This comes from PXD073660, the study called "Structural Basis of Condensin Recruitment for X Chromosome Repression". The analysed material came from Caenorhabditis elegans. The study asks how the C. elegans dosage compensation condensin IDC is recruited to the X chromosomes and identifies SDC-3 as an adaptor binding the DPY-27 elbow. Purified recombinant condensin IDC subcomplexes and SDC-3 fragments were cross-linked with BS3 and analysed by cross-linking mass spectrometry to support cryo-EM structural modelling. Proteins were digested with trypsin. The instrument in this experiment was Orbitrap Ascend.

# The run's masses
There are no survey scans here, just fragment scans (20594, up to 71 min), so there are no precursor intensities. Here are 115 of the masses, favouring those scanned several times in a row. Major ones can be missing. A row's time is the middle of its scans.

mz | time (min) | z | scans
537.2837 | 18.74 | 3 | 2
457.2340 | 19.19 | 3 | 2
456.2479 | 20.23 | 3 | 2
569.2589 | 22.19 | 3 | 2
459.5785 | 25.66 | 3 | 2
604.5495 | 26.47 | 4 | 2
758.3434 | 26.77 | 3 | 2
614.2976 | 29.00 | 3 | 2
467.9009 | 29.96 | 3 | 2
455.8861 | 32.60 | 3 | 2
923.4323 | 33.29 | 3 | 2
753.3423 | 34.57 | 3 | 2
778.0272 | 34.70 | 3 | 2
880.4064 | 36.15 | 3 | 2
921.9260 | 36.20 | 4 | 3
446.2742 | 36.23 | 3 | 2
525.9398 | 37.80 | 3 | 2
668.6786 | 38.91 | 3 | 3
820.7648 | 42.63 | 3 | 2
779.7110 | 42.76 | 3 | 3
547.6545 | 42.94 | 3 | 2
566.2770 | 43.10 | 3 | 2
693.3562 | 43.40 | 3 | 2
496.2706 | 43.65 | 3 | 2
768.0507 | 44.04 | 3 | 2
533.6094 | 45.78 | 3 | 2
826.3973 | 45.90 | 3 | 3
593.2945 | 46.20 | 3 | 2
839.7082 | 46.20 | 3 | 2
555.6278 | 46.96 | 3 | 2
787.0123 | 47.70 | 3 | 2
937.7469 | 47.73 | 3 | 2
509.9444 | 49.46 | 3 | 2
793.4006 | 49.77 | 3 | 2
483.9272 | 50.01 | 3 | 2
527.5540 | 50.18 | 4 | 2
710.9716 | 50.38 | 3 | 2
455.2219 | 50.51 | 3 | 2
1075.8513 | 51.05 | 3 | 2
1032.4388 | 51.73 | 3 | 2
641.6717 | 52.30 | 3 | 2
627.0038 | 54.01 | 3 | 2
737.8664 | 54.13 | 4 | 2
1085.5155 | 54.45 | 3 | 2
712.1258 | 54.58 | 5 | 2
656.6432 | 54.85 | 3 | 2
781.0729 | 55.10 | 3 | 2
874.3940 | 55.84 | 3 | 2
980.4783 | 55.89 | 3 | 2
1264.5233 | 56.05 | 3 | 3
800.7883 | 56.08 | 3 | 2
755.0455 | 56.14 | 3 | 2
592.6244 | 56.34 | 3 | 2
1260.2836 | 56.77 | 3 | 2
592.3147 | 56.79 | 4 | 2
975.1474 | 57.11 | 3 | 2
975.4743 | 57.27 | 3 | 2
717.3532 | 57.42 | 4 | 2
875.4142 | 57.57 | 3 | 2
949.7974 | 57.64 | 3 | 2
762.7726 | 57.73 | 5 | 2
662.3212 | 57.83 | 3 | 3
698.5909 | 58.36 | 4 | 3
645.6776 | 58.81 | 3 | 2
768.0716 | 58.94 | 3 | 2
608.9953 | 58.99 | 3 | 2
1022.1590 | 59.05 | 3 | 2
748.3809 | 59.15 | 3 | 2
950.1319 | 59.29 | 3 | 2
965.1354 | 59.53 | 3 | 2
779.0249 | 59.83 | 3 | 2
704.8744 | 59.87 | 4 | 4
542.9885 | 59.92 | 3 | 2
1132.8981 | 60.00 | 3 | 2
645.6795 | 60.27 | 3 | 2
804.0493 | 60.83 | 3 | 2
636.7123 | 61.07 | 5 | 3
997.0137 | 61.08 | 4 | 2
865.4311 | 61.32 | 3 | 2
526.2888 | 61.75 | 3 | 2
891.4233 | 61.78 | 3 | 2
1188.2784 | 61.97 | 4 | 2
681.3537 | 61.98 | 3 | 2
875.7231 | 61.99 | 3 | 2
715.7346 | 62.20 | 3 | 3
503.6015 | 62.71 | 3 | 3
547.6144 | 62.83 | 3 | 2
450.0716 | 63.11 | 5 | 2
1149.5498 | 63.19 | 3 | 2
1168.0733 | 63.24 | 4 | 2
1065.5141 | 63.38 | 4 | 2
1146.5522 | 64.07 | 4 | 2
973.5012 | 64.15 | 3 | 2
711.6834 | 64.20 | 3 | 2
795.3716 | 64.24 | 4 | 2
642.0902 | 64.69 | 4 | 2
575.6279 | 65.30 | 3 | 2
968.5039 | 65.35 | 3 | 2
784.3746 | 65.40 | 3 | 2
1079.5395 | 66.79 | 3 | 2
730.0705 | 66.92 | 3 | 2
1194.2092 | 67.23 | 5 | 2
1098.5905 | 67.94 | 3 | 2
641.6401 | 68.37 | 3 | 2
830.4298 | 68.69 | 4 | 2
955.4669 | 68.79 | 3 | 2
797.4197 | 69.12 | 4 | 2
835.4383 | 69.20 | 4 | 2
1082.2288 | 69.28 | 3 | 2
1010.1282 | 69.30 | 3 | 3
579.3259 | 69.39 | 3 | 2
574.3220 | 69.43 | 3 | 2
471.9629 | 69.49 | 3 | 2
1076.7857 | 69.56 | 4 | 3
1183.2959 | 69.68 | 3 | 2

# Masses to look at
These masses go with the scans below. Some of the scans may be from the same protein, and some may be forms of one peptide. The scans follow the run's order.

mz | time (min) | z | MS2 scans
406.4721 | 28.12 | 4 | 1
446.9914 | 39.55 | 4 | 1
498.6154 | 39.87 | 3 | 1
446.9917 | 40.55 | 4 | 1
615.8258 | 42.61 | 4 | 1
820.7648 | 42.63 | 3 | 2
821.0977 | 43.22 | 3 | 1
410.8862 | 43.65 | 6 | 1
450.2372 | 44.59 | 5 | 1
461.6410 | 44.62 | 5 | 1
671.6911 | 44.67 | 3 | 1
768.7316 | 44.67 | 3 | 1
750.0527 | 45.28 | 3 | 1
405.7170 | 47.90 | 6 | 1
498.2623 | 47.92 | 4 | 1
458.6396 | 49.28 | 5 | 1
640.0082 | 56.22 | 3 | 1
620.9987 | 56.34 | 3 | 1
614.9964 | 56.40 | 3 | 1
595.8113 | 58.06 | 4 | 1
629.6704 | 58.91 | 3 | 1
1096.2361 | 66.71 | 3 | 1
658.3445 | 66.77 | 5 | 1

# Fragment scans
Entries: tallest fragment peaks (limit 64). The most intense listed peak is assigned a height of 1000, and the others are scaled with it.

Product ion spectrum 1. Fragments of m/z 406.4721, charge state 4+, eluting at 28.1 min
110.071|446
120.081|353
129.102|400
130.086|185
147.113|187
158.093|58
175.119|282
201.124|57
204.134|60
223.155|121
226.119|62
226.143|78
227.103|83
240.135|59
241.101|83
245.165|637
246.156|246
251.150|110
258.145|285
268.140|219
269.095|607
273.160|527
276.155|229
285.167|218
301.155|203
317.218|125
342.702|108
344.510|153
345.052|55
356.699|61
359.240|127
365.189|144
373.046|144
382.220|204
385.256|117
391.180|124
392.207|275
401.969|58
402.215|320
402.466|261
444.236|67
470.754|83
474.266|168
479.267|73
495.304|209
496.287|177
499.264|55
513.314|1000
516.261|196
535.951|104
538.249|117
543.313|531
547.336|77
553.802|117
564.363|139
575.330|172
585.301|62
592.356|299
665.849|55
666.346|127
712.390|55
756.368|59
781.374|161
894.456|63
Proposed sequence: QRPPLHIDKFDEK
Match confidence: 99%
Alternatives: none
From: Mitotic chromosome and X-chromosome-associated protein mix-1 (mix-1, Q09591)
Peaks accounted for: 110.071 is imm H | 120.081 is imm F | 129.102 is y1-H2O | 130.086 is y1-NH3 | 147.113 is y1 | 223.155 is LH-CO internal | 251.150 is LH internal | 258.145 is y2-H2O | 268.140 is b2-NH3 | 276.155 is y2 | 285.167 is b2 | 344.510 is y8³⁺ | 356.699 is b6-NH3²⁺ | 365.189 is b3-NH3 | 382.220 is b3 | 391.180 is y3 | 401.969 is p-H2O⁴⁺ | 402.215 is p-NH3⁴⁺ | 402.466 is p-NH3⁴⁺ iso1 | 470.754 is b8-NH3²⁺ | 479.267 is b4 | 516.261 is y8²⁺ | 538.249 is y4 | 543.313 is b9²⁺ | 564.363 is a5 | 575.330 is b5-NH3 | 592.356 is b5 | 665.849 is b11-NH3²⁺ | 666.346 is y5 | 712.390 is b6-NH3 | 781.374 is y6 | 894.456 is y7

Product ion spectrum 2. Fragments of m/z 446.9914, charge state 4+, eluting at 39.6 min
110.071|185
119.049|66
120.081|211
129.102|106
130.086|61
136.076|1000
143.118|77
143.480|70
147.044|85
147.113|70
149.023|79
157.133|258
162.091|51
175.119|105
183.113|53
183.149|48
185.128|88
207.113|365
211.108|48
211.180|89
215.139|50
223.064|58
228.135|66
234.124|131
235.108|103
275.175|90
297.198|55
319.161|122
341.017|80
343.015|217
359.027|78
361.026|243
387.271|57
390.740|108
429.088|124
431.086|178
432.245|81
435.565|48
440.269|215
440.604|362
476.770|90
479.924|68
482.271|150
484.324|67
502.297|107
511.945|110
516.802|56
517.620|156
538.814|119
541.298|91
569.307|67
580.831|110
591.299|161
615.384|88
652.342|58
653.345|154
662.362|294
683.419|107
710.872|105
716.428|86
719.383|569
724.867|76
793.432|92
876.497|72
Proposed sequence: YALNYQRPPLHID[+57.0215]K
Match confidence: 90%
Alternatives: none
From: Mitotic chromosome and X-chromosome-associated protein mix-1 (mix-1, Q09591)
Peaks accounted for: 110.071 is imm H | 129.102 is y1-H2O | 130.086 is y1-NH3 | 136.076 is imm Y | 147.113 is y1 | 157.133 is AL-CO internal | 185.128 is AL internal | 207.113 is a2 | 228.135 is y5³⁺ | 235.108 is b2 | 319.161 is y2 | 432.245 is y3 | 479.924 is y11³⁺ | 516.802 is y8²⁺ | 517.620 is y12³⁺ | 541.298 is y13³⁺ | 569.307 is y4 | 580.831 is y9²⁺ | 662.362 is y10²⁺ | 710.872 is y11-NH3²⁺ | 719.383 is y11²⁺ | 876.497 is y7

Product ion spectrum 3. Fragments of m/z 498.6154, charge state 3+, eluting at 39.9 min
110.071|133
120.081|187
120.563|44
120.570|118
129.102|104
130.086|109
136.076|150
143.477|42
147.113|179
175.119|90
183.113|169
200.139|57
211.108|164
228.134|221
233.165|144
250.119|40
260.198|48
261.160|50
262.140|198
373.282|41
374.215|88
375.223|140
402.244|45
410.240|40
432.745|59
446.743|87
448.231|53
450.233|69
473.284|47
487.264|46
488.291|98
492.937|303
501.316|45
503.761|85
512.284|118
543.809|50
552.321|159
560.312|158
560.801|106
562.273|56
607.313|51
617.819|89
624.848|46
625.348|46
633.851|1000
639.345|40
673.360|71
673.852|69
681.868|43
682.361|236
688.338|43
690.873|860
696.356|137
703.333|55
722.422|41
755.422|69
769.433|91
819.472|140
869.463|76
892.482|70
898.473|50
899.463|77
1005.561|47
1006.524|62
Proposed sequence: LNYQRPPLHIDK
Match confidence: 90%
Alternatives: none
From: Mitotic chromosome and X-chromosome-associated protein mix-1 (mix-1, Q09591)
Peaks accounted for: 110.071 is imm H | 129.102 is y1-H2O | 130.086 is y1-NH3 | 136.076 is imm Y | 147.113 is y1 | 200.139 is a2 | 211.108 is b2-NH3 | 228.134 is b2 | 262.140 is y2 | 375.223 is y3 | 410.240 is y7²⁺ | 448.231 is YQR internal | 488.291 is y8²⁺ | 492.937 is p-NH3³⁺ | 512.284 is y4 | 543.809 is y9-NH3²⁺ | 552.321 is y9²⁺ | 560.312 is b9²⁺ | 562.273 is NYQR internal | 624.848 is y10-H2O²⁺ | 625.348 is y10-H2O²⁺ iso1 | 633.851 is y10²⁺ | 681.868 is y11-H2O²⁺ | 682.361 is y11-NH3²⁺ | 690.873 is y11²⁺ | 722.422 is y6 | 819.472 is y7 | 869.463 is b7

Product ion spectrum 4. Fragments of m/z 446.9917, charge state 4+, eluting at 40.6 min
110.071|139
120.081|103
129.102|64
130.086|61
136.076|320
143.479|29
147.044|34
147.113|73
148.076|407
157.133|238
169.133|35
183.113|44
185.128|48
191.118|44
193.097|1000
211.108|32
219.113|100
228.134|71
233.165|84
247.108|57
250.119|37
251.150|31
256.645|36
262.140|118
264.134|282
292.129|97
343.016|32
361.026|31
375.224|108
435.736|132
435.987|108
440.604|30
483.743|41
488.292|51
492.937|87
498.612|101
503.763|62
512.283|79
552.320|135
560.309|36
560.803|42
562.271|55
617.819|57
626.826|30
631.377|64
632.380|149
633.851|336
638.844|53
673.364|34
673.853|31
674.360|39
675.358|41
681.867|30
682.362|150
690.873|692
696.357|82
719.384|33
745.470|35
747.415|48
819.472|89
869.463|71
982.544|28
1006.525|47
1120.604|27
Relative to scan 3, the neutral mass is about 291.11 Da heavier. Recurring here: scan 3's y2, y3, y4, y7, y8²⁺, y9²⁺, y10²⁺ and y11²⁺.
Proposed sequence: [+57.0215]-YALNYQRPPLHIDK
Match confidence: 60%
Alternatives: none
From: Mitotic chromosome and X-chromosome-associated protein mix-1 (mix-1, Q09591), if the peptide is right
Peaks accounted for: 110.071 is imm H | 129.102 is y1-H2O | 130.086 is y1-NH3 | 136.076 is imm Y | 147.113 is y1 | 157.133 is AL-CO internal | 185.128 is AL internal | 193.097 is a1 | 228.134 is LN internal | 251.150 is LH internal | 256.645 is y4²⁺ | 262.140 is y2 | 264.134 is a2 | 292.129 is b2 | 375.224 is y3 | 483.743 is b7²⁺ | 488.292 is y8²⁺ | 498.612 is y12³⁺ | 512.283 is y4 | 552.320 is y9²⁺ | 562.271 is NYQR internal | 633.851 is y10²⁺ | 673.364 is PPLHID internal | 681.867 is y11-H2O²⁺ | 682.362 is y11-NH3²⁺ | 690.873 is y11²⁺ | 747.415 is y12²⁺ | 819.472 is y7

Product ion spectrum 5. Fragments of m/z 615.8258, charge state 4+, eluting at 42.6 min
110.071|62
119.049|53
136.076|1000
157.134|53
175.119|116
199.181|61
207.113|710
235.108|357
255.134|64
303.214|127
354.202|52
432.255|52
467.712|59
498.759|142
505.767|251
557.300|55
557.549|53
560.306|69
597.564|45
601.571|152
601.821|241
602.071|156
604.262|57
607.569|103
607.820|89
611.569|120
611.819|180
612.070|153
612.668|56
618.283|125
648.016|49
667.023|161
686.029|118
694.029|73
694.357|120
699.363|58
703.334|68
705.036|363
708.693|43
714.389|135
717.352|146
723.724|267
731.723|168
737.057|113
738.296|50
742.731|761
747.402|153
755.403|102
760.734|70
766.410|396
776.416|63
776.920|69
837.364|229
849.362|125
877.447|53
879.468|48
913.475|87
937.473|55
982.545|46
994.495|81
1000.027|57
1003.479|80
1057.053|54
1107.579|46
Against scan 2, this peptide measures about 675.34 Da heavier. Recurring here: scan 2's b2. Moved by the same mass, divided by the ion's charge: scan 2's y2 to 994.495 (y7 here), y3 to 1107.579 (y8 here), y10²⁺ to 1000.027 (y15²⁺ here), y11²⁺ to 1057.053 (y16²⁺ here), y11³⁺ to 705.036 (y16³⁺ here).
Proposed sequence: YALNYQRPPLHIDK[+57.0215]FDEKR
Match confidence: 70%
Alternatives: none
From: Mitotic chromosome and X-chromosome-associated protein mix-1 (mix-1, Q09591), if the peptide is right
Peaks accounted for: 110.071 is imm H | 136.076 is imm Y | 175.119 is y1 | 207.113 is a2 | 235.108 is b2 | 303.214 is y2 | 432.255 is y3 | 557.300 is y17⁴⁺ | 557.549 is y17⁴⁺ iso1 | 611.569 is p-NH3⁴⁺ | 611.819 is p-NH3⁴⁺ iso1 | 612.070 is p-NH3⁴⁺ iso2 | 612.668 is y14³⁺ | 667.023 is y15³⁺ | 694.357 is y5 | 705.036 is y16³⁺ | 742.731 is y17³⁺ | 766.410 is y18³⁺ | 776.416 is y12²⁺ | 776.920 is y12²⁺ iso1 | 879.468 is y6 | 994.495 is y7 | 1000.027 is y15²⁺ | 1057.053 is y16²⁺ | 1107.579 is y8

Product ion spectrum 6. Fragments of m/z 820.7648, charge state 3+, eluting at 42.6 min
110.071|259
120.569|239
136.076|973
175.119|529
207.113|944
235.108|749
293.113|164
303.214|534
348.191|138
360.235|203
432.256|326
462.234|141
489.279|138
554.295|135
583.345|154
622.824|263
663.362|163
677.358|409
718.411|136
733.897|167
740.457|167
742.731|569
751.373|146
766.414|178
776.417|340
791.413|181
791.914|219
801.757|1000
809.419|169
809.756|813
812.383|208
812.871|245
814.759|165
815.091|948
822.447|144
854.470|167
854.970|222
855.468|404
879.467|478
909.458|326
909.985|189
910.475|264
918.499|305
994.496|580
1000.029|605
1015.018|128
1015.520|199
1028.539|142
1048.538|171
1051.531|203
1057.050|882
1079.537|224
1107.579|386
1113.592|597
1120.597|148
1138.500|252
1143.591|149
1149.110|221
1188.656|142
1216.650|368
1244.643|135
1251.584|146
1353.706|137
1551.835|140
Compared with scan 2, the neutral mass is about 675.34 Da heavier. Shared peaks include that scan's b2. Moved by the same mass, divided by the ion's charge: that scan's y2 to 994.496 (y7 here), y3 to 1107.579 (y8 here), y4 to 1244.643 (y9 here), y7 to 1551.835 (y12 here), y8²⁺ to 854.470 (y13²⁺ here).
Proposed sequence: YALNYQRPPLHIDKFD[+57.0215]EKR
Match confidence: 50%
Alternatives: YALNYQRPPLHIDKFDEK[+57.0215]R (prob. 10%); YALNYQRPPLHIDKFDE[+57.0215]KR (prob. 5%)
From: Mitotic chromosome and X-chromosome-associated protein mix-1 (mix-1, Q09591), if the peptide is right
Peaks accounted for (best match): 110.071 is imm H | 136.076 is imm Y | 175.119 is y1 | 207.113 is a2 | 235.108 is b2 | 303.214 is y2 | 348.191 is b3 | 432.256 is y3 | 462.234 is b4 | 554.295 is y8²⁺ | 622.824 is y9²⁺ | 677.358 is b11²⁺ | 733.897 is b12²⁺ | 742.731 is y17³⁺ | 751.373 is y5 | 766.414 is y18³⁺ | 776.417 is y12²⁺ | 791.413 is b13²⁺ | 791.914 is b13²⁺ iso1 | 814.759 is p-H2O³⁺ | 815.091 is p-NH3³⁺ | 854.470 is y13²⁺ | 854.970 is y13²⁺ iso1 | 855.468 is y13²⁺ iso2 | 879.467 is y6 | 909.458 is b7 | 909.985 is y14-NH3²⁺ | 918.499 is y14²⁺ | 994.496 is y7 | 1000.029 is y15²⁺ | 1015.018 is b16²⁺ | 1015.520 is b16²⁺ iso1 | 1048.538 is y16-NH3²⁺ | 1057.050 is y16²⁺ | 1079.537 is b17²⁺ | 1107.579 is y8 | 1113.592 is y17²⁺ | 1143.591 is b18²⁺ | 1149.110 is y18²⁺ | 1188.656 is a10 | 1216.650 is b10 | 1244.643 is y9 | 1353.706 is b11 | 1551.835 is y12

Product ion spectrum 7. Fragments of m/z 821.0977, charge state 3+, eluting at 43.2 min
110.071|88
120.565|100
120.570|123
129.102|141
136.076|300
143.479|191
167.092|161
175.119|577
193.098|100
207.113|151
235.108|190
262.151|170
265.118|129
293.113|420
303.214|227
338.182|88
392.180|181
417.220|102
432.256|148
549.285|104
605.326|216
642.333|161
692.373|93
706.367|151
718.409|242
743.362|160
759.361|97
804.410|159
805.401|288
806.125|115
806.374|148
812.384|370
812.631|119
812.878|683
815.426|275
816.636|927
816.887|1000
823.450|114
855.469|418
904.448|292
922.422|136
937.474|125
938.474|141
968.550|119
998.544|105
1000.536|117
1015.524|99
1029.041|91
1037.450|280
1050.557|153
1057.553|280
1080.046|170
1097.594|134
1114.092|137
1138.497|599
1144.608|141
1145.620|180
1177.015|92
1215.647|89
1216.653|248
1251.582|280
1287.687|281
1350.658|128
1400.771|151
Proposed sequence: no confident match

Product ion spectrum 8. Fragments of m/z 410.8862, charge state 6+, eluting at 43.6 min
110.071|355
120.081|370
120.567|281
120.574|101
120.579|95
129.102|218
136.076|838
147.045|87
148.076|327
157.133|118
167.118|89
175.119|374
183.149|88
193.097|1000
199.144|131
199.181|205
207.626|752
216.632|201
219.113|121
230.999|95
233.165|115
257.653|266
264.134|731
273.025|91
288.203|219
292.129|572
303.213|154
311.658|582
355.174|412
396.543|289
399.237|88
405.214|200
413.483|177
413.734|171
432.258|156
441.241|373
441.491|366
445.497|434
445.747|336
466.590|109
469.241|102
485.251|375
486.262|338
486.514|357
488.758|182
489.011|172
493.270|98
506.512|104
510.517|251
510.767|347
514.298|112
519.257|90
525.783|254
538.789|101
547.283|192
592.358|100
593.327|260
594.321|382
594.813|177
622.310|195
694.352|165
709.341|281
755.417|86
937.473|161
Proposed sequence: [+57.0215]-YALNYQRPPLHIDKFDEKR
Match confidence: 70%
Alternatives: none
From: Mitotic chromosome and X-chromosome-associated protein mix-1 (mix-1, Q09591), if the peptide is right
Peaks accounted for: 110.071 is imm H | 120.081 is imm F | 136.076 is imm Y | 175.119 is y1 | 193.097 is a1 | 207.626 is y3-H2O²⁺ | 216.632 is y3²⁺ | 264.134 is a2 | 292.129 is b2 | 303.213 is y2 | 396.543 is y9³⁺ | 405.214 is b3 | 432.258 is y3 | 466.590 is y11³⁺ | 469.241 is y7²⁺ | 519.257 is b4 | 525.783 is y8²⁺ | 547.283 is y4 | 694.352 is y5 | 937.473 is y7

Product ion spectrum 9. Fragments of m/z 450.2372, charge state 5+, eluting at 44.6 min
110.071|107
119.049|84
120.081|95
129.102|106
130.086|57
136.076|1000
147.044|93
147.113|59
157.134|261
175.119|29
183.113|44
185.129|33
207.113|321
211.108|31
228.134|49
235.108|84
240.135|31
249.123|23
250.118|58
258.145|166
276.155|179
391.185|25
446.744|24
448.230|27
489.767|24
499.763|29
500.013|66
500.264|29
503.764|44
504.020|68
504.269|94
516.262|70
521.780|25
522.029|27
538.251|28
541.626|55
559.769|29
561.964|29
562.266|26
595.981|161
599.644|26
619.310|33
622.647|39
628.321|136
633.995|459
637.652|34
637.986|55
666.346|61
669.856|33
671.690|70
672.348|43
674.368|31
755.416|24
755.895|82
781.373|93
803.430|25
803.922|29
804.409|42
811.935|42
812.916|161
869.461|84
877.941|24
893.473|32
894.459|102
Compared with scan 2, this peptide measures about 462.21 Da heavier. The peaks in common include scan 2's b2 and y1. Shifted by that mass, divided by the ion's charge: scan 2's y2 to 781.373 (y6 here), y3 to 894.459 (y7 here), y9²⁺ to 811.935 (y13²⁺ here), y10²⁺ to 893.473 (y14²⁺ here), y11³⁺ to 633.995 (y15³⁺ here).
Proposed sequence: YALNYQRPPLHIDKFDEK
Match confidence: 99%
Alternatives: none
From: Mitotic chromosome and X-chromosome-associated protein mix-1 (mix-1, Q09591)
Peaks accounted for: 110.071 is imm H | 120.081 is imm F | 129.102 is y1-H2O | 130.086 is y1-NH3 | 136.076 is imm Y | 147.113 is y1 | 157.134 is AL-CO internal | 185.129 is AL internal | 207.113 is a2 | 228.134 is LN internal | 235.108 is b2 | 258.145 is y2-H2O | 276.155 is y2 | 391.185 is y3 | 448.230 is YQR internal | 516.262 is y8²⁺ | 538.251 is y4 | 541.626 is y13³⁺ | 595.981 is y14³⁺ | 633.995 is y15³⁺ | 666.346 is y5 | 669.856 is y11²⁺ | 671.690 is y16³⁺ | 781.373 is y6 | 803.430 is y13-NH3²⁺ | 811.935 is y13²⁺ | 893.473 is y14²⁺ | 894.459 is y7

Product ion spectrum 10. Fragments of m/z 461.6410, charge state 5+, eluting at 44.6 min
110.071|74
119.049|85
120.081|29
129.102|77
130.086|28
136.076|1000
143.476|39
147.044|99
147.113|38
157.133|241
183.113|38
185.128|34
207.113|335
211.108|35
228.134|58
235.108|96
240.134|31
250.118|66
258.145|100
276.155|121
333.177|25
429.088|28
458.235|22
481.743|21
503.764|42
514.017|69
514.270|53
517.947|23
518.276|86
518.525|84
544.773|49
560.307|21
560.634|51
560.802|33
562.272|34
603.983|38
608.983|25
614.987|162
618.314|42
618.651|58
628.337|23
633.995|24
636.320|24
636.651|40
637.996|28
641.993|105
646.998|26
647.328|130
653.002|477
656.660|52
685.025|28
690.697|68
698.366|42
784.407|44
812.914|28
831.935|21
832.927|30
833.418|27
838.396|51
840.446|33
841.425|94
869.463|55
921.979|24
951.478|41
Proposed sequence: YALNYQRPPLHIDK[+57.0215]FDEK
Match confidence: 40%
Alternatives: YALNYQRPPLHID[+57.0215]KFDEK (prob. 15%); YALNYQRPPLHIDKFD[+57.0215]EK (prob. 15%)
From: Mitotic chromosome and X-chromosome-associated protein mix-1 (mix-1, Q09591), if the peptide is right
Peaks accounted for (best match): 110.071 is imm H | 120.081 is imm F | 129.102 is y1-H2O | 130.086 is y1-NH3 | 136.076 is imm Y | 147.113 is y1 | 157.133 is AL-CO internal | 185.128 is AL internal | 207.113 is a2 | 228.134 is LN internal | 235.108 is b2 | 258.145 is y2-H2O | 276.155 is y2 | 458.235 is p-NH3⁵⁺ | 503.764 is b8²⁺ | 517.947 is y12³⁺ | 544.773 is y8²⁺ | 560.634 is y13³⁺ | 562.272 is NYQR internal | 614.987 is y14³⁺ | 653.002 is y15³⁺ | 690.697 is y16³⁺ | 698.366 is y11²⁺ | 831.935 is y13-NH3²⁺ | 838.396 is y6 | 840.446 is y13²⁺ | 921.979 is y14²⁺ | 951.478 is y7

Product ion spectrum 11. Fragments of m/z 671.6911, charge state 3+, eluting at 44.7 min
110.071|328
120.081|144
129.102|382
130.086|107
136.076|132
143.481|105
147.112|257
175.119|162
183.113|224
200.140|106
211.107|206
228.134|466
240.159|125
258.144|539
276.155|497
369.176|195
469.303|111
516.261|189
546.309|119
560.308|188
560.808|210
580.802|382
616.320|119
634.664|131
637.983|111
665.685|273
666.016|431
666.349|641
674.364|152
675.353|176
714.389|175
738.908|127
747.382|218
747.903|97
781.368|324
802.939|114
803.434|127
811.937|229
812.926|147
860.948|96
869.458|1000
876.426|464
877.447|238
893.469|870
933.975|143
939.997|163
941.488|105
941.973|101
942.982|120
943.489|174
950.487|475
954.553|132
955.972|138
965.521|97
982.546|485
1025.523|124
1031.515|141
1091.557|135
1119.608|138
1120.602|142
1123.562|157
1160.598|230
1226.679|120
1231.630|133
Relative to scan 9, this peptide measures about 234.10 Da lighter. The peaks in common include that scan's y1, y2, y5, y6, y8²⁺ and y14²⁺.
Proposed sequence: LNYQRPPLHIDKFDEK
Match confidence: 99%
Alternatives: none
From: Mitotic chromosome and X-chromosome-associated protein mix-1 (mix-1, Q09591)
Peaks accounted for: 110.071 is imm H | 120.081 is imm F | 129.102 is y1-H2O | 130.086 is y1-NH3 | 136.076 is imm Y | 147.112 is y1 | 200.140 is a2 | 211.107 is b2-NH3 | 228.134 is b2 | 258.144 is y2-H2O | 276.155 is y2 | 516.261 is y8²⁺ | 560.308 is b9²⁺ | 560.808 is b9²⁺ iso1 | 665.685 is p-H2O³⁺ | 666.016 is p-NH3³⁺ | 666.349 is y5 | 674.364 is b11²⁺ | 675.353 is b5 | 738.908 is y12-H2O²⁺ | 747.903 is y12²⁺ | 781.368 is y6 | 802.939 is b13-H2O²⁺ | 803.434 is b13-NH3²⁺ | 811.937 is b13²⁺ | 860.948 is b14-NH3²⁺ | 869.458 is b7 | 893.469 is y14²⁺ | 933.975 is b15²⁺ | 941.488 is y15-H2O²⁺ | 941.973 is y15-NH3²⁺ | 950.487 is y15²⁺ | 954.553 is a8 | 965.521 is b8-NH3 | 982.546 is b8 | 1031.515 is y8 | 1119.608 is b9 | 1120.602 is b9 iso1

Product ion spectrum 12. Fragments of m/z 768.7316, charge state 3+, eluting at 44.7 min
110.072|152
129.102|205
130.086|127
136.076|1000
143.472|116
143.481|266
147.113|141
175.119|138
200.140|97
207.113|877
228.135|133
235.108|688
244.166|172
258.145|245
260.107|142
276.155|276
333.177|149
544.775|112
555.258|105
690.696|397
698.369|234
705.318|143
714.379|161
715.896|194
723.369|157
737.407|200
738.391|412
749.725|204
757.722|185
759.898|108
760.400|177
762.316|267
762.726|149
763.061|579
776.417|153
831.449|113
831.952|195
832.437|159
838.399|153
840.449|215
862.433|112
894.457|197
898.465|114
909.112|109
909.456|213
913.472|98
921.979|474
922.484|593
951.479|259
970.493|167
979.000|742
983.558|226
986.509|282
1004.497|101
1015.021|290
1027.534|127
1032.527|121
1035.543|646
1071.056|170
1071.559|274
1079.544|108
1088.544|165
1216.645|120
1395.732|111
Against scan 9, this peptide measures about 57.02 Da heavier. Shared peaks include scan 9's b2, y1 and y2. Moved by the same mass, divided by the ion's charge: that scan's y5 to 723.369, y6 to 838.399, y7 to 951.479, y8²⁺ to 544.775, y11²⁺ to 698.369.
Proposed sequence: YALNYQRPPLHIDK[+57.0215]FDEK
Match confidence: 50%
Alternatives: YALNYQRPPLHIDKFD[+57.0215]EK (prob. 20%)
From: Mitotic chromosome and X-chromosome-associated protein mix-1 (mix-1, Q09591), if the peptide is right
Peaks accounted for (best match): 110.072 is imm H | 129.102 is y1-H2O | 130.086 is y1-NH3 | 136.076 is imm Y | 147.113 is y1 | 200.140 is LN-CO internal | 207.113 is a2 | 228.135 is LN internal | 235.108 is b2 | 258.145 is y2-H2O | 276.155 is y2 | 544.775 is y8²⁺ | 690.696 is y16³⁺ | 698.369 is y11²⁺ | 714.379 is y17³⁺ | 723.369 is y5 | 762.726 is p-H2O³⁺ | 763.061 is p-NH3³⁺ | 776.417 is y12²⁺ | 831.449 is y13-H2O²⁺ | 831.952 is y13-H2O²⁺ iso1 | 838.399 is y6 | 840.449 is y13²⁺ | 909.456 is b7 | 913.472 is y14-NH3²⁺ | 921.979 is y14²⁺ | 922.484 is y14²⁺ iso1 | 951.479 is y7 | 970.493 is y15-NH3²⁺ | 979.000 is y15²⁺ | 1015.021 is b16²⁺ | 1035.543 is y16²⁺ | 1071.056 is y17²⁺ | 1071.559 is y17²⁺ iso1 | 1079.544 is b17²⁺ | 1088.544 is y8 | 1216.645 is b10 | 1395.732 is y11

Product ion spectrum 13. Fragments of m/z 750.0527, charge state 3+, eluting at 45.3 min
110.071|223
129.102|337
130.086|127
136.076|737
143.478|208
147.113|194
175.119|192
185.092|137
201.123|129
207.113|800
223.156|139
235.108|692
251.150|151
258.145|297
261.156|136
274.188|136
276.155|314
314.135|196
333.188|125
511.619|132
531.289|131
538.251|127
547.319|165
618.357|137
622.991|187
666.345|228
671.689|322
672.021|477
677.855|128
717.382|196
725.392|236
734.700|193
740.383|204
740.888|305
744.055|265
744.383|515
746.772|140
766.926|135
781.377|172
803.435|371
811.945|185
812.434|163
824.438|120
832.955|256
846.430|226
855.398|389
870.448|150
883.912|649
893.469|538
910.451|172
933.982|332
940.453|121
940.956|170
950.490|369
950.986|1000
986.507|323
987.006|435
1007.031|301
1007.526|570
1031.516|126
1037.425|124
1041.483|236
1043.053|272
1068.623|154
Relative to scan 9, the neutral mass is about 0.99 Da heavier. The peaks in common include scan 9's b2, y1, y2, y4, y5, y6, y13²⁺ and y14²⁺. Moved by the same mass, divided by the ion's charge: scan 9's y16³⁺ to 672.021.
Proposed sequence: YALN[+0.9840]YQRPPLHIDKFDEK
Match confidence: 95%
Alternatives: none
From: Mitotic chromosome and X-chromosome-associated protein mix-1 (mix-1, Q09591)
Peaks accounted for: 110.071 is imm H | 129.102 is y1-H2O | 130.086 is y1-NH3 | 136.076 is imm Y | 147.113 is y1 | 207.113 is a2 | 223.156 is LH-CO internal | 235.108 is b2 | 251.150 is LH internal | 258.145 is y2-H2O | 276.155 is y2 | 538.251 is y4 | 666.345 is y5 | 672.021 is y16³⁺ | 677.855 is b11²⁺ | 725.392 is b12-H2O²⁺ | 744.055 is p-H2O³⁺ | 744.383 is p-NH3³⁺ | 781.377 is y6 | 803.435 is y13-NH3²⁺ | 811.945 is y13²⁺ | 893.469 is y14²⁺ | 910.451 is b7 | 950.986 is y15²⁺ | 987.006 is b16²⁺ | 1007.526 is y16²⁺ | 1031.516 is y8 | 1043.053 is y17²⁺

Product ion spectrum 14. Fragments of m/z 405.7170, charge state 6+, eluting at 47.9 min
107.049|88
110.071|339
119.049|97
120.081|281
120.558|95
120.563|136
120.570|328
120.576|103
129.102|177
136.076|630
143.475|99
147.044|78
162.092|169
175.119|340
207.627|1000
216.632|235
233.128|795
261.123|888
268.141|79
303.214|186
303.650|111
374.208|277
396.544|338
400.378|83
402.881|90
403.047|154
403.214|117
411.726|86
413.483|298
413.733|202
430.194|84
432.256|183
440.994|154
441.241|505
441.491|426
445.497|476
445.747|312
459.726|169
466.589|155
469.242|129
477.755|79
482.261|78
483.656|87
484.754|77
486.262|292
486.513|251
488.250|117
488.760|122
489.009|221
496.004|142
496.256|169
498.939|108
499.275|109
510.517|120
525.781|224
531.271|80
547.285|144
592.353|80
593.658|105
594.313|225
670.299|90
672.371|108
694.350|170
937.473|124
Proposed sequence: [+26.0157]-YALNYQRPPLHIDKFDEKR
Match confidence: 85%
Alternatives: none
From: Mitotic chromosome and X-chromosome-associated protein mix-1 (mix-1, Q09591)
Peaks accounted for: 110.071 is imm H | 120.081 is imm F | 136.076 is imm Y | 162.092 is a1 | 175.119 is y1 | 207.627 is y3-H2O²⁺ | 216.632 is y3²⁺ | 233.128 is a2 | 261.123 is b2 | 303.214 is y2 | 374.208 is b3 | 396.544 is y9³⁺ | 402.881 is p-NH3⁶⁺ | 403.047 is p-NH3⁶⁺ iso1 | 403.214 is y6-NH3²⁺ | 411.726 is y6²⁺ | 432.256 is y3 | 459.726 is b7-NH3²⁺ | 466.589 is y11³⁺ | 469.242 is y7²⁺ | 488.250 is b4 | 498.939 is y12³⁺ | 499.275 is y12³⁺ iso1 | 525.781 is y8²⁺ | 547.285 is y4 | 593.658 is y14³⁺ | 594.313 is y9²⁺ | 694.350 is y5 | 937.473 is y7

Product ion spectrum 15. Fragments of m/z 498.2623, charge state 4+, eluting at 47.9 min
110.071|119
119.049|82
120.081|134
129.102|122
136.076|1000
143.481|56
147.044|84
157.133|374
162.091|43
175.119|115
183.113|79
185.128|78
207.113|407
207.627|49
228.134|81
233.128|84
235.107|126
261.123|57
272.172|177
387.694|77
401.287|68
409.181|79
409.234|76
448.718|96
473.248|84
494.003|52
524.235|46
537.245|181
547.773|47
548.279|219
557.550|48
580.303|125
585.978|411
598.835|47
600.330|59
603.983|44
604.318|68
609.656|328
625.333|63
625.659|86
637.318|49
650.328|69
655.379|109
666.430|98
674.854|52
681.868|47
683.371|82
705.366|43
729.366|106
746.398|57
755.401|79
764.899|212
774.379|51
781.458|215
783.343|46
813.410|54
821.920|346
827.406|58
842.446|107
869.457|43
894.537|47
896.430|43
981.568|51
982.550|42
Against scan 2, this peptide measures about 205.08 Da heavier. The peaks in common include scan 2's b2. Shifted by that mass, divided by the ion's charge: scan 2's y2 to 524.235 (y4 here), y3 to 637.318 (y5 here), y4 to 774.379 (y6 here), y9²⁺ to 683.371 (y11²⁺ here), y10²⁺ to 764.899 (y12²⁺ here).
Proposed sequence: YALNYQRPPLHIDKFD
Match confidence: 99%
Alternatives: none
From: Mitotic chromosome and X-chromosome-associated protein mix-1 (mix-1, Q09591)
Peaks accounted for: 110.071 is imm H | 120.081 is imm F | 136.076 is imm Y | 157.133 is AL-CO internal | 185.128 is AL internal | 207.113 is a2 | 228.134 is LN internal | 235.107 is b2 | 387.694 is y6²⁺ | 494.003 is p-NH3⁴⁺ | 524.235 is y4 | 548.279 is y13³⁺ | 585.978 is y14³⁺ | 609.656 is y15³⁺ | 637.318 is y5 | 674.854 is y11-NH3²⁺ | 683.371 is y11²⁺ | 764.899 is y12²⁺ | 774.379 is y6 | 813.410 is y13-NH3²⁺ | 821.920 is y13²⁺ | 869.457 is y7-H2O

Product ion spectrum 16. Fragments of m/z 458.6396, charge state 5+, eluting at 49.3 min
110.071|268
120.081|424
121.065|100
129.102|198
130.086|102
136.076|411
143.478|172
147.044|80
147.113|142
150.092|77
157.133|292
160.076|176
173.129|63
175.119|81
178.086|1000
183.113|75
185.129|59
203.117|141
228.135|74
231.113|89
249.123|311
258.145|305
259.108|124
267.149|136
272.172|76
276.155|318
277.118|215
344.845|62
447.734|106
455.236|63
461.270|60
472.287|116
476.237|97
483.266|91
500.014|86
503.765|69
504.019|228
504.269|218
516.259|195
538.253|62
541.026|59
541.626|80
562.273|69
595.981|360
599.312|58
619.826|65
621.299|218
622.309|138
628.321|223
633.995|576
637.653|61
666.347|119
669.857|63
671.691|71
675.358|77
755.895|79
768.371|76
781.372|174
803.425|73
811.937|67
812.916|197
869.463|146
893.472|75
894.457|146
Against scan 9, the neutral mass is about 42.01 Da heavier. The peaks in common include that scan's y8²⁺, y11²⁺, y13²⁺, y13³⁺, y14²⁺, y14³⁺, y15³⁺ and y16³⁺. Moved by the same mass: that scan's b2 to 277.118.
Proposed sequence: [+42.0106]-YALNYQRPPLHIDKFDEK
Match confidence: 80%
Alternatives: none
From: Mitotic chromosome and X-chromosome-associated protein mix-1 (mix-1, Q09591), if the peptide is right
Peaks accounted for: 110.071 is imm H | 120.081 is imm F | 129.102 is y1-H2O | 130.086 is y1-NH3 | 136.076 is imm Y | 147.113 is y1 | 157.133 is AL-CO internal | 178.086 is a1 | 185.129 is AL internal | 228.135 is LN internal | 249.123 is a2 | 258.145 is y2-H2O | 259.108 is b2-H2O | 276.155 is y2 | 277.118 is b2 | 447.734 is y7²⁺ | 455.236 is p-NH3⁵⁺ | 476.237 is b7²⁺ | 516.259 is y8²⁺ | 538.253 is y4 | 541.626 is y13³⁺ | 562.273 is NYQR internal | 595.981 is y14³⁺ | 633.995 is y15³⁺ | 666.347 is y5 | 669.857 is y11²⁺ | 671.691 is y16³⁺ | 781.372 is y6 | 811.937 is y13²⁺ | 893.472 is y14²⁺ | 894.457 is y7

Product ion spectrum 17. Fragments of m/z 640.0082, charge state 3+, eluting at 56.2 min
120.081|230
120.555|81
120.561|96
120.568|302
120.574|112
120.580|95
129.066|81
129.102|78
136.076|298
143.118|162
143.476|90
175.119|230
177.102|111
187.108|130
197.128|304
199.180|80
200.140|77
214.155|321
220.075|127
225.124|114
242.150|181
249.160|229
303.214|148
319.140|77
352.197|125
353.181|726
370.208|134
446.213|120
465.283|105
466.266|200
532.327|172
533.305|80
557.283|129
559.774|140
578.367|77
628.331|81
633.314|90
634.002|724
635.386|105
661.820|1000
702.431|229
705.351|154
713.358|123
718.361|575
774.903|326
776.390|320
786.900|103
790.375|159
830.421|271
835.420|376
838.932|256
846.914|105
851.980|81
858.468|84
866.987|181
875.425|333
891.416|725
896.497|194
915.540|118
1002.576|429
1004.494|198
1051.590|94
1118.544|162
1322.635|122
Proposed sequence: QLQLLGFNIDAD[+57.0215]TEKR
Match confidence: 85%
Alternatives: none
From: Mitotic chromosome and X-chromosome-associated protein mix-1 (mix-1, Q09591)
Peaks accounted for: 120.081 is imm F | 175.119 is y1 | 214.155 is a2 | 225.124 is b2-NH3 | 242.150 is b2 | 303.214 is y2 | 319.140 is GFN internal | 352.197 is b3-H2O | 353.181 is y5²⁺ | 370.208 is b3 | 446.213 is y7²⁺ | 465.283 is b4-H2O | 466.266 is b4-NH3 | 533.305 is y4 | 559.774 is y9²⁺ | 578.367 is b5-H2O | 633.314 is y10²⁺ | 634.002 is p-H2O³⁺ | 635.386 is b6-H2O | 661.820 is y11²⁺ | 705.351 is y5 | 718.361 is y12²⁺ | 774.903 is y13²⁺ | 776.390 is y6 | 830.421 is y14-NH3²⁺ | 838.932 is y14²⁺ | 891.416 is y7 | 896.497 is b8-H2O | 1004.494 is y8 | 1118.544 is y9 | 1322.635 is y11

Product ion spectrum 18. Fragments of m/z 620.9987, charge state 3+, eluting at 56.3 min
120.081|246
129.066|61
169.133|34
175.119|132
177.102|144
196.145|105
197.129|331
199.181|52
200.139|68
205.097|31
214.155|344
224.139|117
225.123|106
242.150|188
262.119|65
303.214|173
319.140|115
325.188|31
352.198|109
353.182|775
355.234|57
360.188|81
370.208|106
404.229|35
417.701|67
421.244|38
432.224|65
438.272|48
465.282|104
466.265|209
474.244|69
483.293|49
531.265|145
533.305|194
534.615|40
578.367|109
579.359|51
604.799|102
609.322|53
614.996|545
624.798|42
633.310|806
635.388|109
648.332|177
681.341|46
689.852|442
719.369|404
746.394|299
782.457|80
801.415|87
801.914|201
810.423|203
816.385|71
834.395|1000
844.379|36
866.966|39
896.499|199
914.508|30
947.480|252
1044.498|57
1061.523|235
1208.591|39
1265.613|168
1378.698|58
Relative to scan 17, this peptide measures about 57.03 Da lighter. Recurring here: scan 17's b2, b3, y1, y2 and y4. Shifted by that mass, divided by the ion's charge: that scan's y5 to 648.332, y6 to 719.369, y7 to 834.395, y7²⁺ to 417.701, y8 to 947.480.
Proposed sequence: QLQLLGFNIDADTEKR
Match confidence: 99%
Alternatives: none
From: Mitotic chromosome and X-chromosome-associated protein mix-1 (mix-1, Q09591)
Peaks accounted for: 120.081 is imm F | 175.119 is y1 | 177.102 is GF-CO internal | 205.097 is GF internal | 214.155 is a2 | 224.139 is b2-H2O | 225.123 is b2-NH3 | 242.150 is b2 | 262.119 is FN internal | 303.214 is y2 | 319.140 is GFN internal | 352.198 is b3-H2O | 353.182 is b3-NH3 | 355.234 is LQL internal | 360.188 is y6²⁺ | 370.208 is b3 | 417.701 is y7²⁺ | 432.224 is LGFN internal | 465.282 is b4-H2O | 466.265 is b4-NH3 | 474.244 is y8²⁺ | 483.293 is b4 | 531.265 is y9²⁺ | 533.305 is y4 | 578.367 is b5-H2O | 604.799 is y10²⁺ | 614.996 is p-H2O³⁺ | 624.798 is y11-NH3²⁺ | 633.310 is y11²⁺ | 635.388 is b6-H2O | 648.332 is y5 | 681.341 is y12-NH3²⁺ | 689.852 is y12²⁺ | 719.369 is y6 | 746.394 is y13²⁺ | 782.457 is b7-H2O | 801.415 is y14-H2O²⁺ | 801.914 is y14-NH3²⁺ | 810.423 is y14²⁺ | 816.385 is y7-H2O | 834.395 is y7 | 866.966 is y15²⁺ | 896.499 is b8-H2O | 914.508 is b8 | 947.480 is y8 | 1044.498 is y9-NH3 | 1061.523 is y9 | 1208.591 is y10 | 1265.613 is y11 | 1378.698 is y12

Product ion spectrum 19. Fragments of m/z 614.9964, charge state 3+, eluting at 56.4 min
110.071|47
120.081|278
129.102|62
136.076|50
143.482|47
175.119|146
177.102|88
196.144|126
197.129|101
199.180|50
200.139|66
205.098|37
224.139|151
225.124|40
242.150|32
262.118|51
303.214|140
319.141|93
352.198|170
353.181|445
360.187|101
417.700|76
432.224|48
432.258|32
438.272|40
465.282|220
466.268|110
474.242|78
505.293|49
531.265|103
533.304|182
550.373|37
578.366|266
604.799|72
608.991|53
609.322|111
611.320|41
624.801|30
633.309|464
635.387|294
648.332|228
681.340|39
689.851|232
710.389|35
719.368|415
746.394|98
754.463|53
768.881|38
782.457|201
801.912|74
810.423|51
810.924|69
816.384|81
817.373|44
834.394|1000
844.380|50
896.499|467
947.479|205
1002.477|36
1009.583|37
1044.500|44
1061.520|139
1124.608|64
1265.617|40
Proposed sequence: unknown

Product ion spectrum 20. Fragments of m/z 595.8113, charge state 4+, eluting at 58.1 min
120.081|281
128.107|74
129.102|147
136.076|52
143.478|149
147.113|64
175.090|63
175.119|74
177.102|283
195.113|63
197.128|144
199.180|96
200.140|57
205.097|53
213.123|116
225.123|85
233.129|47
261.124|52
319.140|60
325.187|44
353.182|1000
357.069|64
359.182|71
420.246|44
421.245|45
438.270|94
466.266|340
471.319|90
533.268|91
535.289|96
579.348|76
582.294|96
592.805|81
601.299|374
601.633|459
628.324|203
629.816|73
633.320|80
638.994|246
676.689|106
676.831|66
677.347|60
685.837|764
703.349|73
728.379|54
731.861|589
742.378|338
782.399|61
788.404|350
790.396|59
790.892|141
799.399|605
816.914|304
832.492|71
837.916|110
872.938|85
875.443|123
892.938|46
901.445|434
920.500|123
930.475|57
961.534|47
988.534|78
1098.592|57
Proposed sequence: [-17.0265]-QLQLLGFNIDADTEKREHAAK
Match confidence: 99%
Alternatives: none
From: Mitotic chromosome and X-chromosome-associated protein mix-1 (mix-1, Q09591)
Peaks accounted for: 120.081 is imm F | 129.102 is y1-H2O | 147.113 is y1 | 177.102 is GF-CO internal | 197.128 is a2 | 200.140 is y2-H2O | 205.097 is GF internal | 225.123 is b2 | 319.140 is GFN internal | 325.187 is a3 | 353.182 is b3 | 420.246 is y7²⁺ | 438.270 is a4 | 466.266 is b4 | 533.268 is y14³⁺ | 535.289 is y9²⁺ | 579.348 is b5 | 582.294 is y15³⁺ | 592.805 is y10²⁺ | 601.299 is y16³⁺ | 601.633 is y16³⁺ iso1 | 628.324 is y11²⁺ | 638.994 is y17³⁺ | 676.689 is y18³⁺ | 676.831 is y12-H2O²⁺ | 685.837 is y12²⁺ | 742.378 is y13²⁺ | 790.396 is y14-H2O²⁺ | 790.892 is y14-NH3²⁺ | 799.399 is y14²⁺ | 872.938 is y15²⁺ | 892.938 is y16-NH3²⁺ | 901.445 is y16²⁺

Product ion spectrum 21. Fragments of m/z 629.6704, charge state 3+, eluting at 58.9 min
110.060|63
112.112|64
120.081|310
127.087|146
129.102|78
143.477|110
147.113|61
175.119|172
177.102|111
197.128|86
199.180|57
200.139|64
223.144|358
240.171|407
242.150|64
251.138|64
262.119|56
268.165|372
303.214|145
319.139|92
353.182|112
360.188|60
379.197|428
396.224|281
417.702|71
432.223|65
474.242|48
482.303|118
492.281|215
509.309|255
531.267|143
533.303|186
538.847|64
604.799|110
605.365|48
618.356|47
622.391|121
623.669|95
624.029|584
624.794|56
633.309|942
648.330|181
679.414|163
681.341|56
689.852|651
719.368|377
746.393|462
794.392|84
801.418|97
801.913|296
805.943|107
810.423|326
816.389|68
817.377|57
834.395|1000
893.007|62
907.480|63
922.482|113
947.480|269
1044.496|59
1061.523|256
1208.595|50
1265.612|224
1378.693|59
Against scan 18, the neutral mass is about 26.02 Da heavier. Shared peaks include scan 18's y10, y10²⁺, y11, y11²⁺, y12, y12²⁺, y13²⁺ and y14²⁺. Moved by the same mass: scan 18's b2 to 268.165, b3 to 396.224, b4 to 509.309.
Proposed sequence: [+26.0157]-QLQLLGFNIDADTEKR
Match confidence: 80%
Alternatives: none
From: Mitotic chromosome and X-chromosome-associated protein mix-1 (mix-1, Q09591), if the peptide is right
Peaks accounted for: 120.081 is imm F | 127.087 is a1 | 175.119 is y1 | 240.171 is a2 | 242.150 is LQ internal | 251.138 is b2-NH3 | 262.119 is FN internal | 268.165 is b2 | 303.214 is y2 | 319.139 is GFN internal | 360.188 is y6²⁺ | 379.197 is b3-NH3 | 396.224 is b3 | 417.702 is y7²⁺ | 432.223 is LGFN internal | 474.242 is y8²⁺ | 492.281 is b4-NH3 | 509.309 is b4 | 531.267 is y9²⁺ | 533.303 is y4 | 604.799 is y10²⁺ | 605.365 is b5-NH3 | 622.391 is b5 | 623.669 is p-H2O³⁺ | 624.794 is y11-NH3²⁺ | 633.309 is y11²⁺ | 648.330 is y5 | 679.414 is b6 | 681.341 is y12-NH3²⁺ | 689.852 is y12²⁺ | 719.368 is y6 | 746.393 is y13²⁺ | 801.418 is y14-H2O²⁺ | 801.913 is y14-NH3²⁺ | 810.423 is y14²⁺ | 816.389 is y7-H2O | 834.395 is y7 | 947.480 is y8 | 1044.496 is y9-NH3 | 1061.523 is y9 | 1208.595 is y10 | 1265.612 is y11 | 1378.693 is y12

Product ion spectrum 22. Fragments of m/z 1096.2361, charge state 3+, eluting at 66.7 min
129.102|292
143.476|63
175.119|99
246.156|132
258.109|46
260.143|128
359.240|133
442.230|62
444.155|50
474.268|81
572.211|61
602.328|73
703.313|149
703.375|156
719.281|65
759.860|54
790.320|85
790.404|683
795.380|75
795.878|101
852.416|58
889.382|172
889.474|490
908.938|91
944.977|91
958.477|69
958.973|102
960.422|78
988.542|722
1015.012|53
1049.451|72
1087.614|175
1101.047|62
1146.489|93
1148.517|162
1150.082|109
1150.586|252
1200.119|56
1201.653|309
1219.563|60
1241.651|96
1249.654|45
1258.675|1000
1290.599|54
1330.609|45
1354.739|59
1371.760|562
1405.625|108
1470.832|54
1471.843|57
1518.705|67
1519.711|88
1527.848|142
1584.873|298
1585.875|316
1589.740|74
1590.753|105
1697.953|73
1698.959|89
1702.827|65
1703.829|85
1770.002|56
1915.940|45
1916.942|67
Proposed sequence: MKPGC[+57.0215]EQFAVAADIALGGVLGNVVVSTQDIAR
Match confidence: 98%
Alternatives: none
From: Mitotic chromosome and X-chromosome-associated protein mix-1 (mix-1, Q09591)
Peaks accounted for: 175.119 is y1 | 246.156 is y2 | 258.109 is EQ internal | 260.143 is b2 | 359.240 is y3 | 444.155 is PGC[+57.0215]E internal | 474.268 is y4 | 572.211 is PGC[+57.0215]EQ internal | 602.328 is y5 | 703.313 is b13²⁺ | 703.375 is y6 | 719.281 is PGC[+57.0215]EQF internal | 759.860 is b14²⁺ | 790.404 is y7 | 795.380 is b15²⁺ | 795.878 is b15²⁺ iso1 | 889.474 is y8 | 908.938 is b18²⁺ | 958.477 is b19²⁺ | 958.973 is b19²⁺ iso1 | 988.542 is y9 | 1015.012 is b20²⁺ | 1049.451 is b9 | 1087.614 is y10 | 1148.517 is b10 | 1150.082 is b23²⁺ | 1150.586 is b23²⁺ iso1 | 1201.653 is y11 | 1219.563 is b11 | 1241.651 is y12-NH3 | 1258.675 is y12 | 1290.599 is b12 | 1354.739 is y13-NH3 | 1371.760 is y13 | 1405.625 is b13 | 1470.832 is y14 | 1471.843 is y14 iso1 | 1518.705 is b14 | 1519.711 is b14 iso1 | 1527.848 is y15 | 1584.873 is y16 | 1585.875 is y16 iso1 | 1589.740 is b15 | 1590.753 is b15 iso1 | 1697.953 is y17 | 1698.959 is y17 iso1 | 1702.827 is b16 | 1703.829 is b16 iso1 | 1915.940 is b19 | 1916.942 is b19 iso1

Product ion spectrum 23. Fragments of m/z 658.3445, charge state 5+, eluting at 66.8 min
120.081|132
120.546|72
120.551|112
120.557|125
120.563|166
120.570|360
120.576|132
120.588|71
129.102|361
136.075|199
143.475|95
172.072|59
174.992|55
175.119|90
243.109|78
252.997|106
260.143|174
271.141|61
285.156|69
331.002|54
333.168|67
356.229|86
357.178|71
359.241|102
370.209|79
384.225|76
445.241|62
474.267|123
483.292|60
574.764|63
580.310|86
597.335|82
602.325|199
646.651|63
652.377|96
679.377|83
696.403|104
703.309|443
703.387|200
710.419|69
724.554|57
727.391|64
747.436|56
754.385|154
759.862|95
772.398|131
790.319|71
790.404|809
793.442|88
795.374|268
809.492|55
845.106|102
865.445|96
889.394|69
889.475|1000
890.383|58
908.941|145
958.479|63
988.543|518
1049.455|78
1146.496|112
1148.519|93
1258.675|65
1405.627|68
Proposed sequence: MKPGC[+57.0215]EQFAVAADIALGGVLGNVVVSTQDIAR with an M+1 precursor
Match confidence: 99%
Alternatives: none
From: Mitotic chromosome and X-chromosome-associated protein mix-1 (mix-1, Q09591)
Peaks accounted for: 120.081 is imm F | 172.072 is GN internal | 175.119 is y1 | 260.143 is b2 | 271.141 is GNV internal | 285.156 is LGN internal | 357.178 is QDI internal | 359.241 is y3 | 370.209 is GNVV internal | 384.225 is VLGN internal | 445.241 is y8²⁺ | 474.267 is y4 | 574.764 is b10²⁺ | 602.325 is y5 | 703.309 is b13²⁺ | 759.862 is b14²⁺ | 772.398 is y7-H2O | 790.404 is y7 | 795.374 is b15²⁺ | 889.475 is y8 | 908.941 is b18²⁺ | 958.479 is b19²⁺ | 988.543 is y9 | 1049.455 is b9 | 1148.519 is b10 | 1258.675 is y12 | 1405.627 is b13

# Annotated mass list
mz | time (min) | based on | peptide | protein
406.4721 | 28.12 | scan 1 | QRPPLHIDKFDEK | mix-1
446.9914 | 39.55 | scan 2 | YALNYQRPPLHID[+57.0215]K | mix-1
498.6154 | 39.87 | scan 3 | LNYQRPPLHIDK | mix-1
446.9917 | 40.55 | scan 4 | [+57.0215]-YALNYQRPPLHIDK (uncertain) | mix-1, if the peptide is right
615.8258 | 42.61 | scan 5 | YALNYQRPPLHIDK[+57.0215]FDEKR (uncertain) | mix-1, if the peptide is right
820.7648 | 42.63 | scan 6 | YALNYQRPPLHIDKFD[+57.0215]EKR (uncertain) | mix-1, if the peptide is right
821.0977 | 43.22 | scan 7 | unlabelled | -
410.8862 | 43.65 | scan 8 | [+57.0215]-YALNYQRPPLHIDKFDEKR (uncertain) | mix-1, if the peptide is right
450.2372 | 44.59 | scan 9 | YALNYQRPPLHIDKFDEK | mix-1
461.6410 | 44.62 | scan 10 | YALNYQRPPLHIDK[+57.0215]FDEK (only a guess) | mix-1, if the peptide is right
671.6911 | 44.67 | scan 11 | LNYQRPPLHIDKFDEK | mix-1
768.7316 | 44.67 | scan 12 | YALNYQRPPLHIDK[+57.0215]FDEK (uncertain) | mix-1, if the peptide is right
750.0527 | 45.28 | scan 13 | YALN[+0.9840]YQRPPLHIDKFDEK | mix-1
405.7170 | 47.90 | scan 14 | [+26.0157]-YALNYQRPPLHIDKFDEKR | mix-1
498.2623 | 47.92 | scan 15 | YALNYQRPPLHIDKFD | mix-1
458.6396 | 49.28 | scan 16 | [+42.0106]-YALNYQRPPLHIDKFDEK (uncertain) | mix-1, if the peptide is right
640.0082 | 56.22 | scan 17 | QLQLLGFNIDAD[+57.0215]TEKR | mix-1
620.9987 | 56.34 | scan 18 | QLQLLGFNIDADTEKR | mix-1
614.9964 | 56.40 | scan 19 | unlabelled | -
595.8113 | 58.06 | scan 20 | [-17.0265]-QLQLLGFNIDADTEKREHAAK | mix-1
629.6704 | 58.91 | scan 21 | [+26.0157]-QLQLLGFNIDADTEKR (uncertain) | mix-1, if the peptide is right
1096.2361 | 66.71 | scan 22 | MKPGC[+57.0215]EQFAVAADIALGGVLGNVVVSTQDIAR | mix-1
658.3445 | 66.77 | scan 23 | MKPGC[+57.0215]EQFAVAADIALGGVLGNVVVSTQDIAR with an M+1 precursor | mix-1

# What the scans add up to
- Scans 1, 2, 3, 9, 11, 13, 14, 15, 17, 18, 20, 22 and 23: 10 peptides of Mitotic chromosome and X-chromosome-associated protein mix-1 (mix-1, Q09591). These scans cover residues 463-483, 507-525 and 537-568 of its 1244 residues. Scans 4, 5, 6, 8, 10, 12, 16 and 21 may belong here too.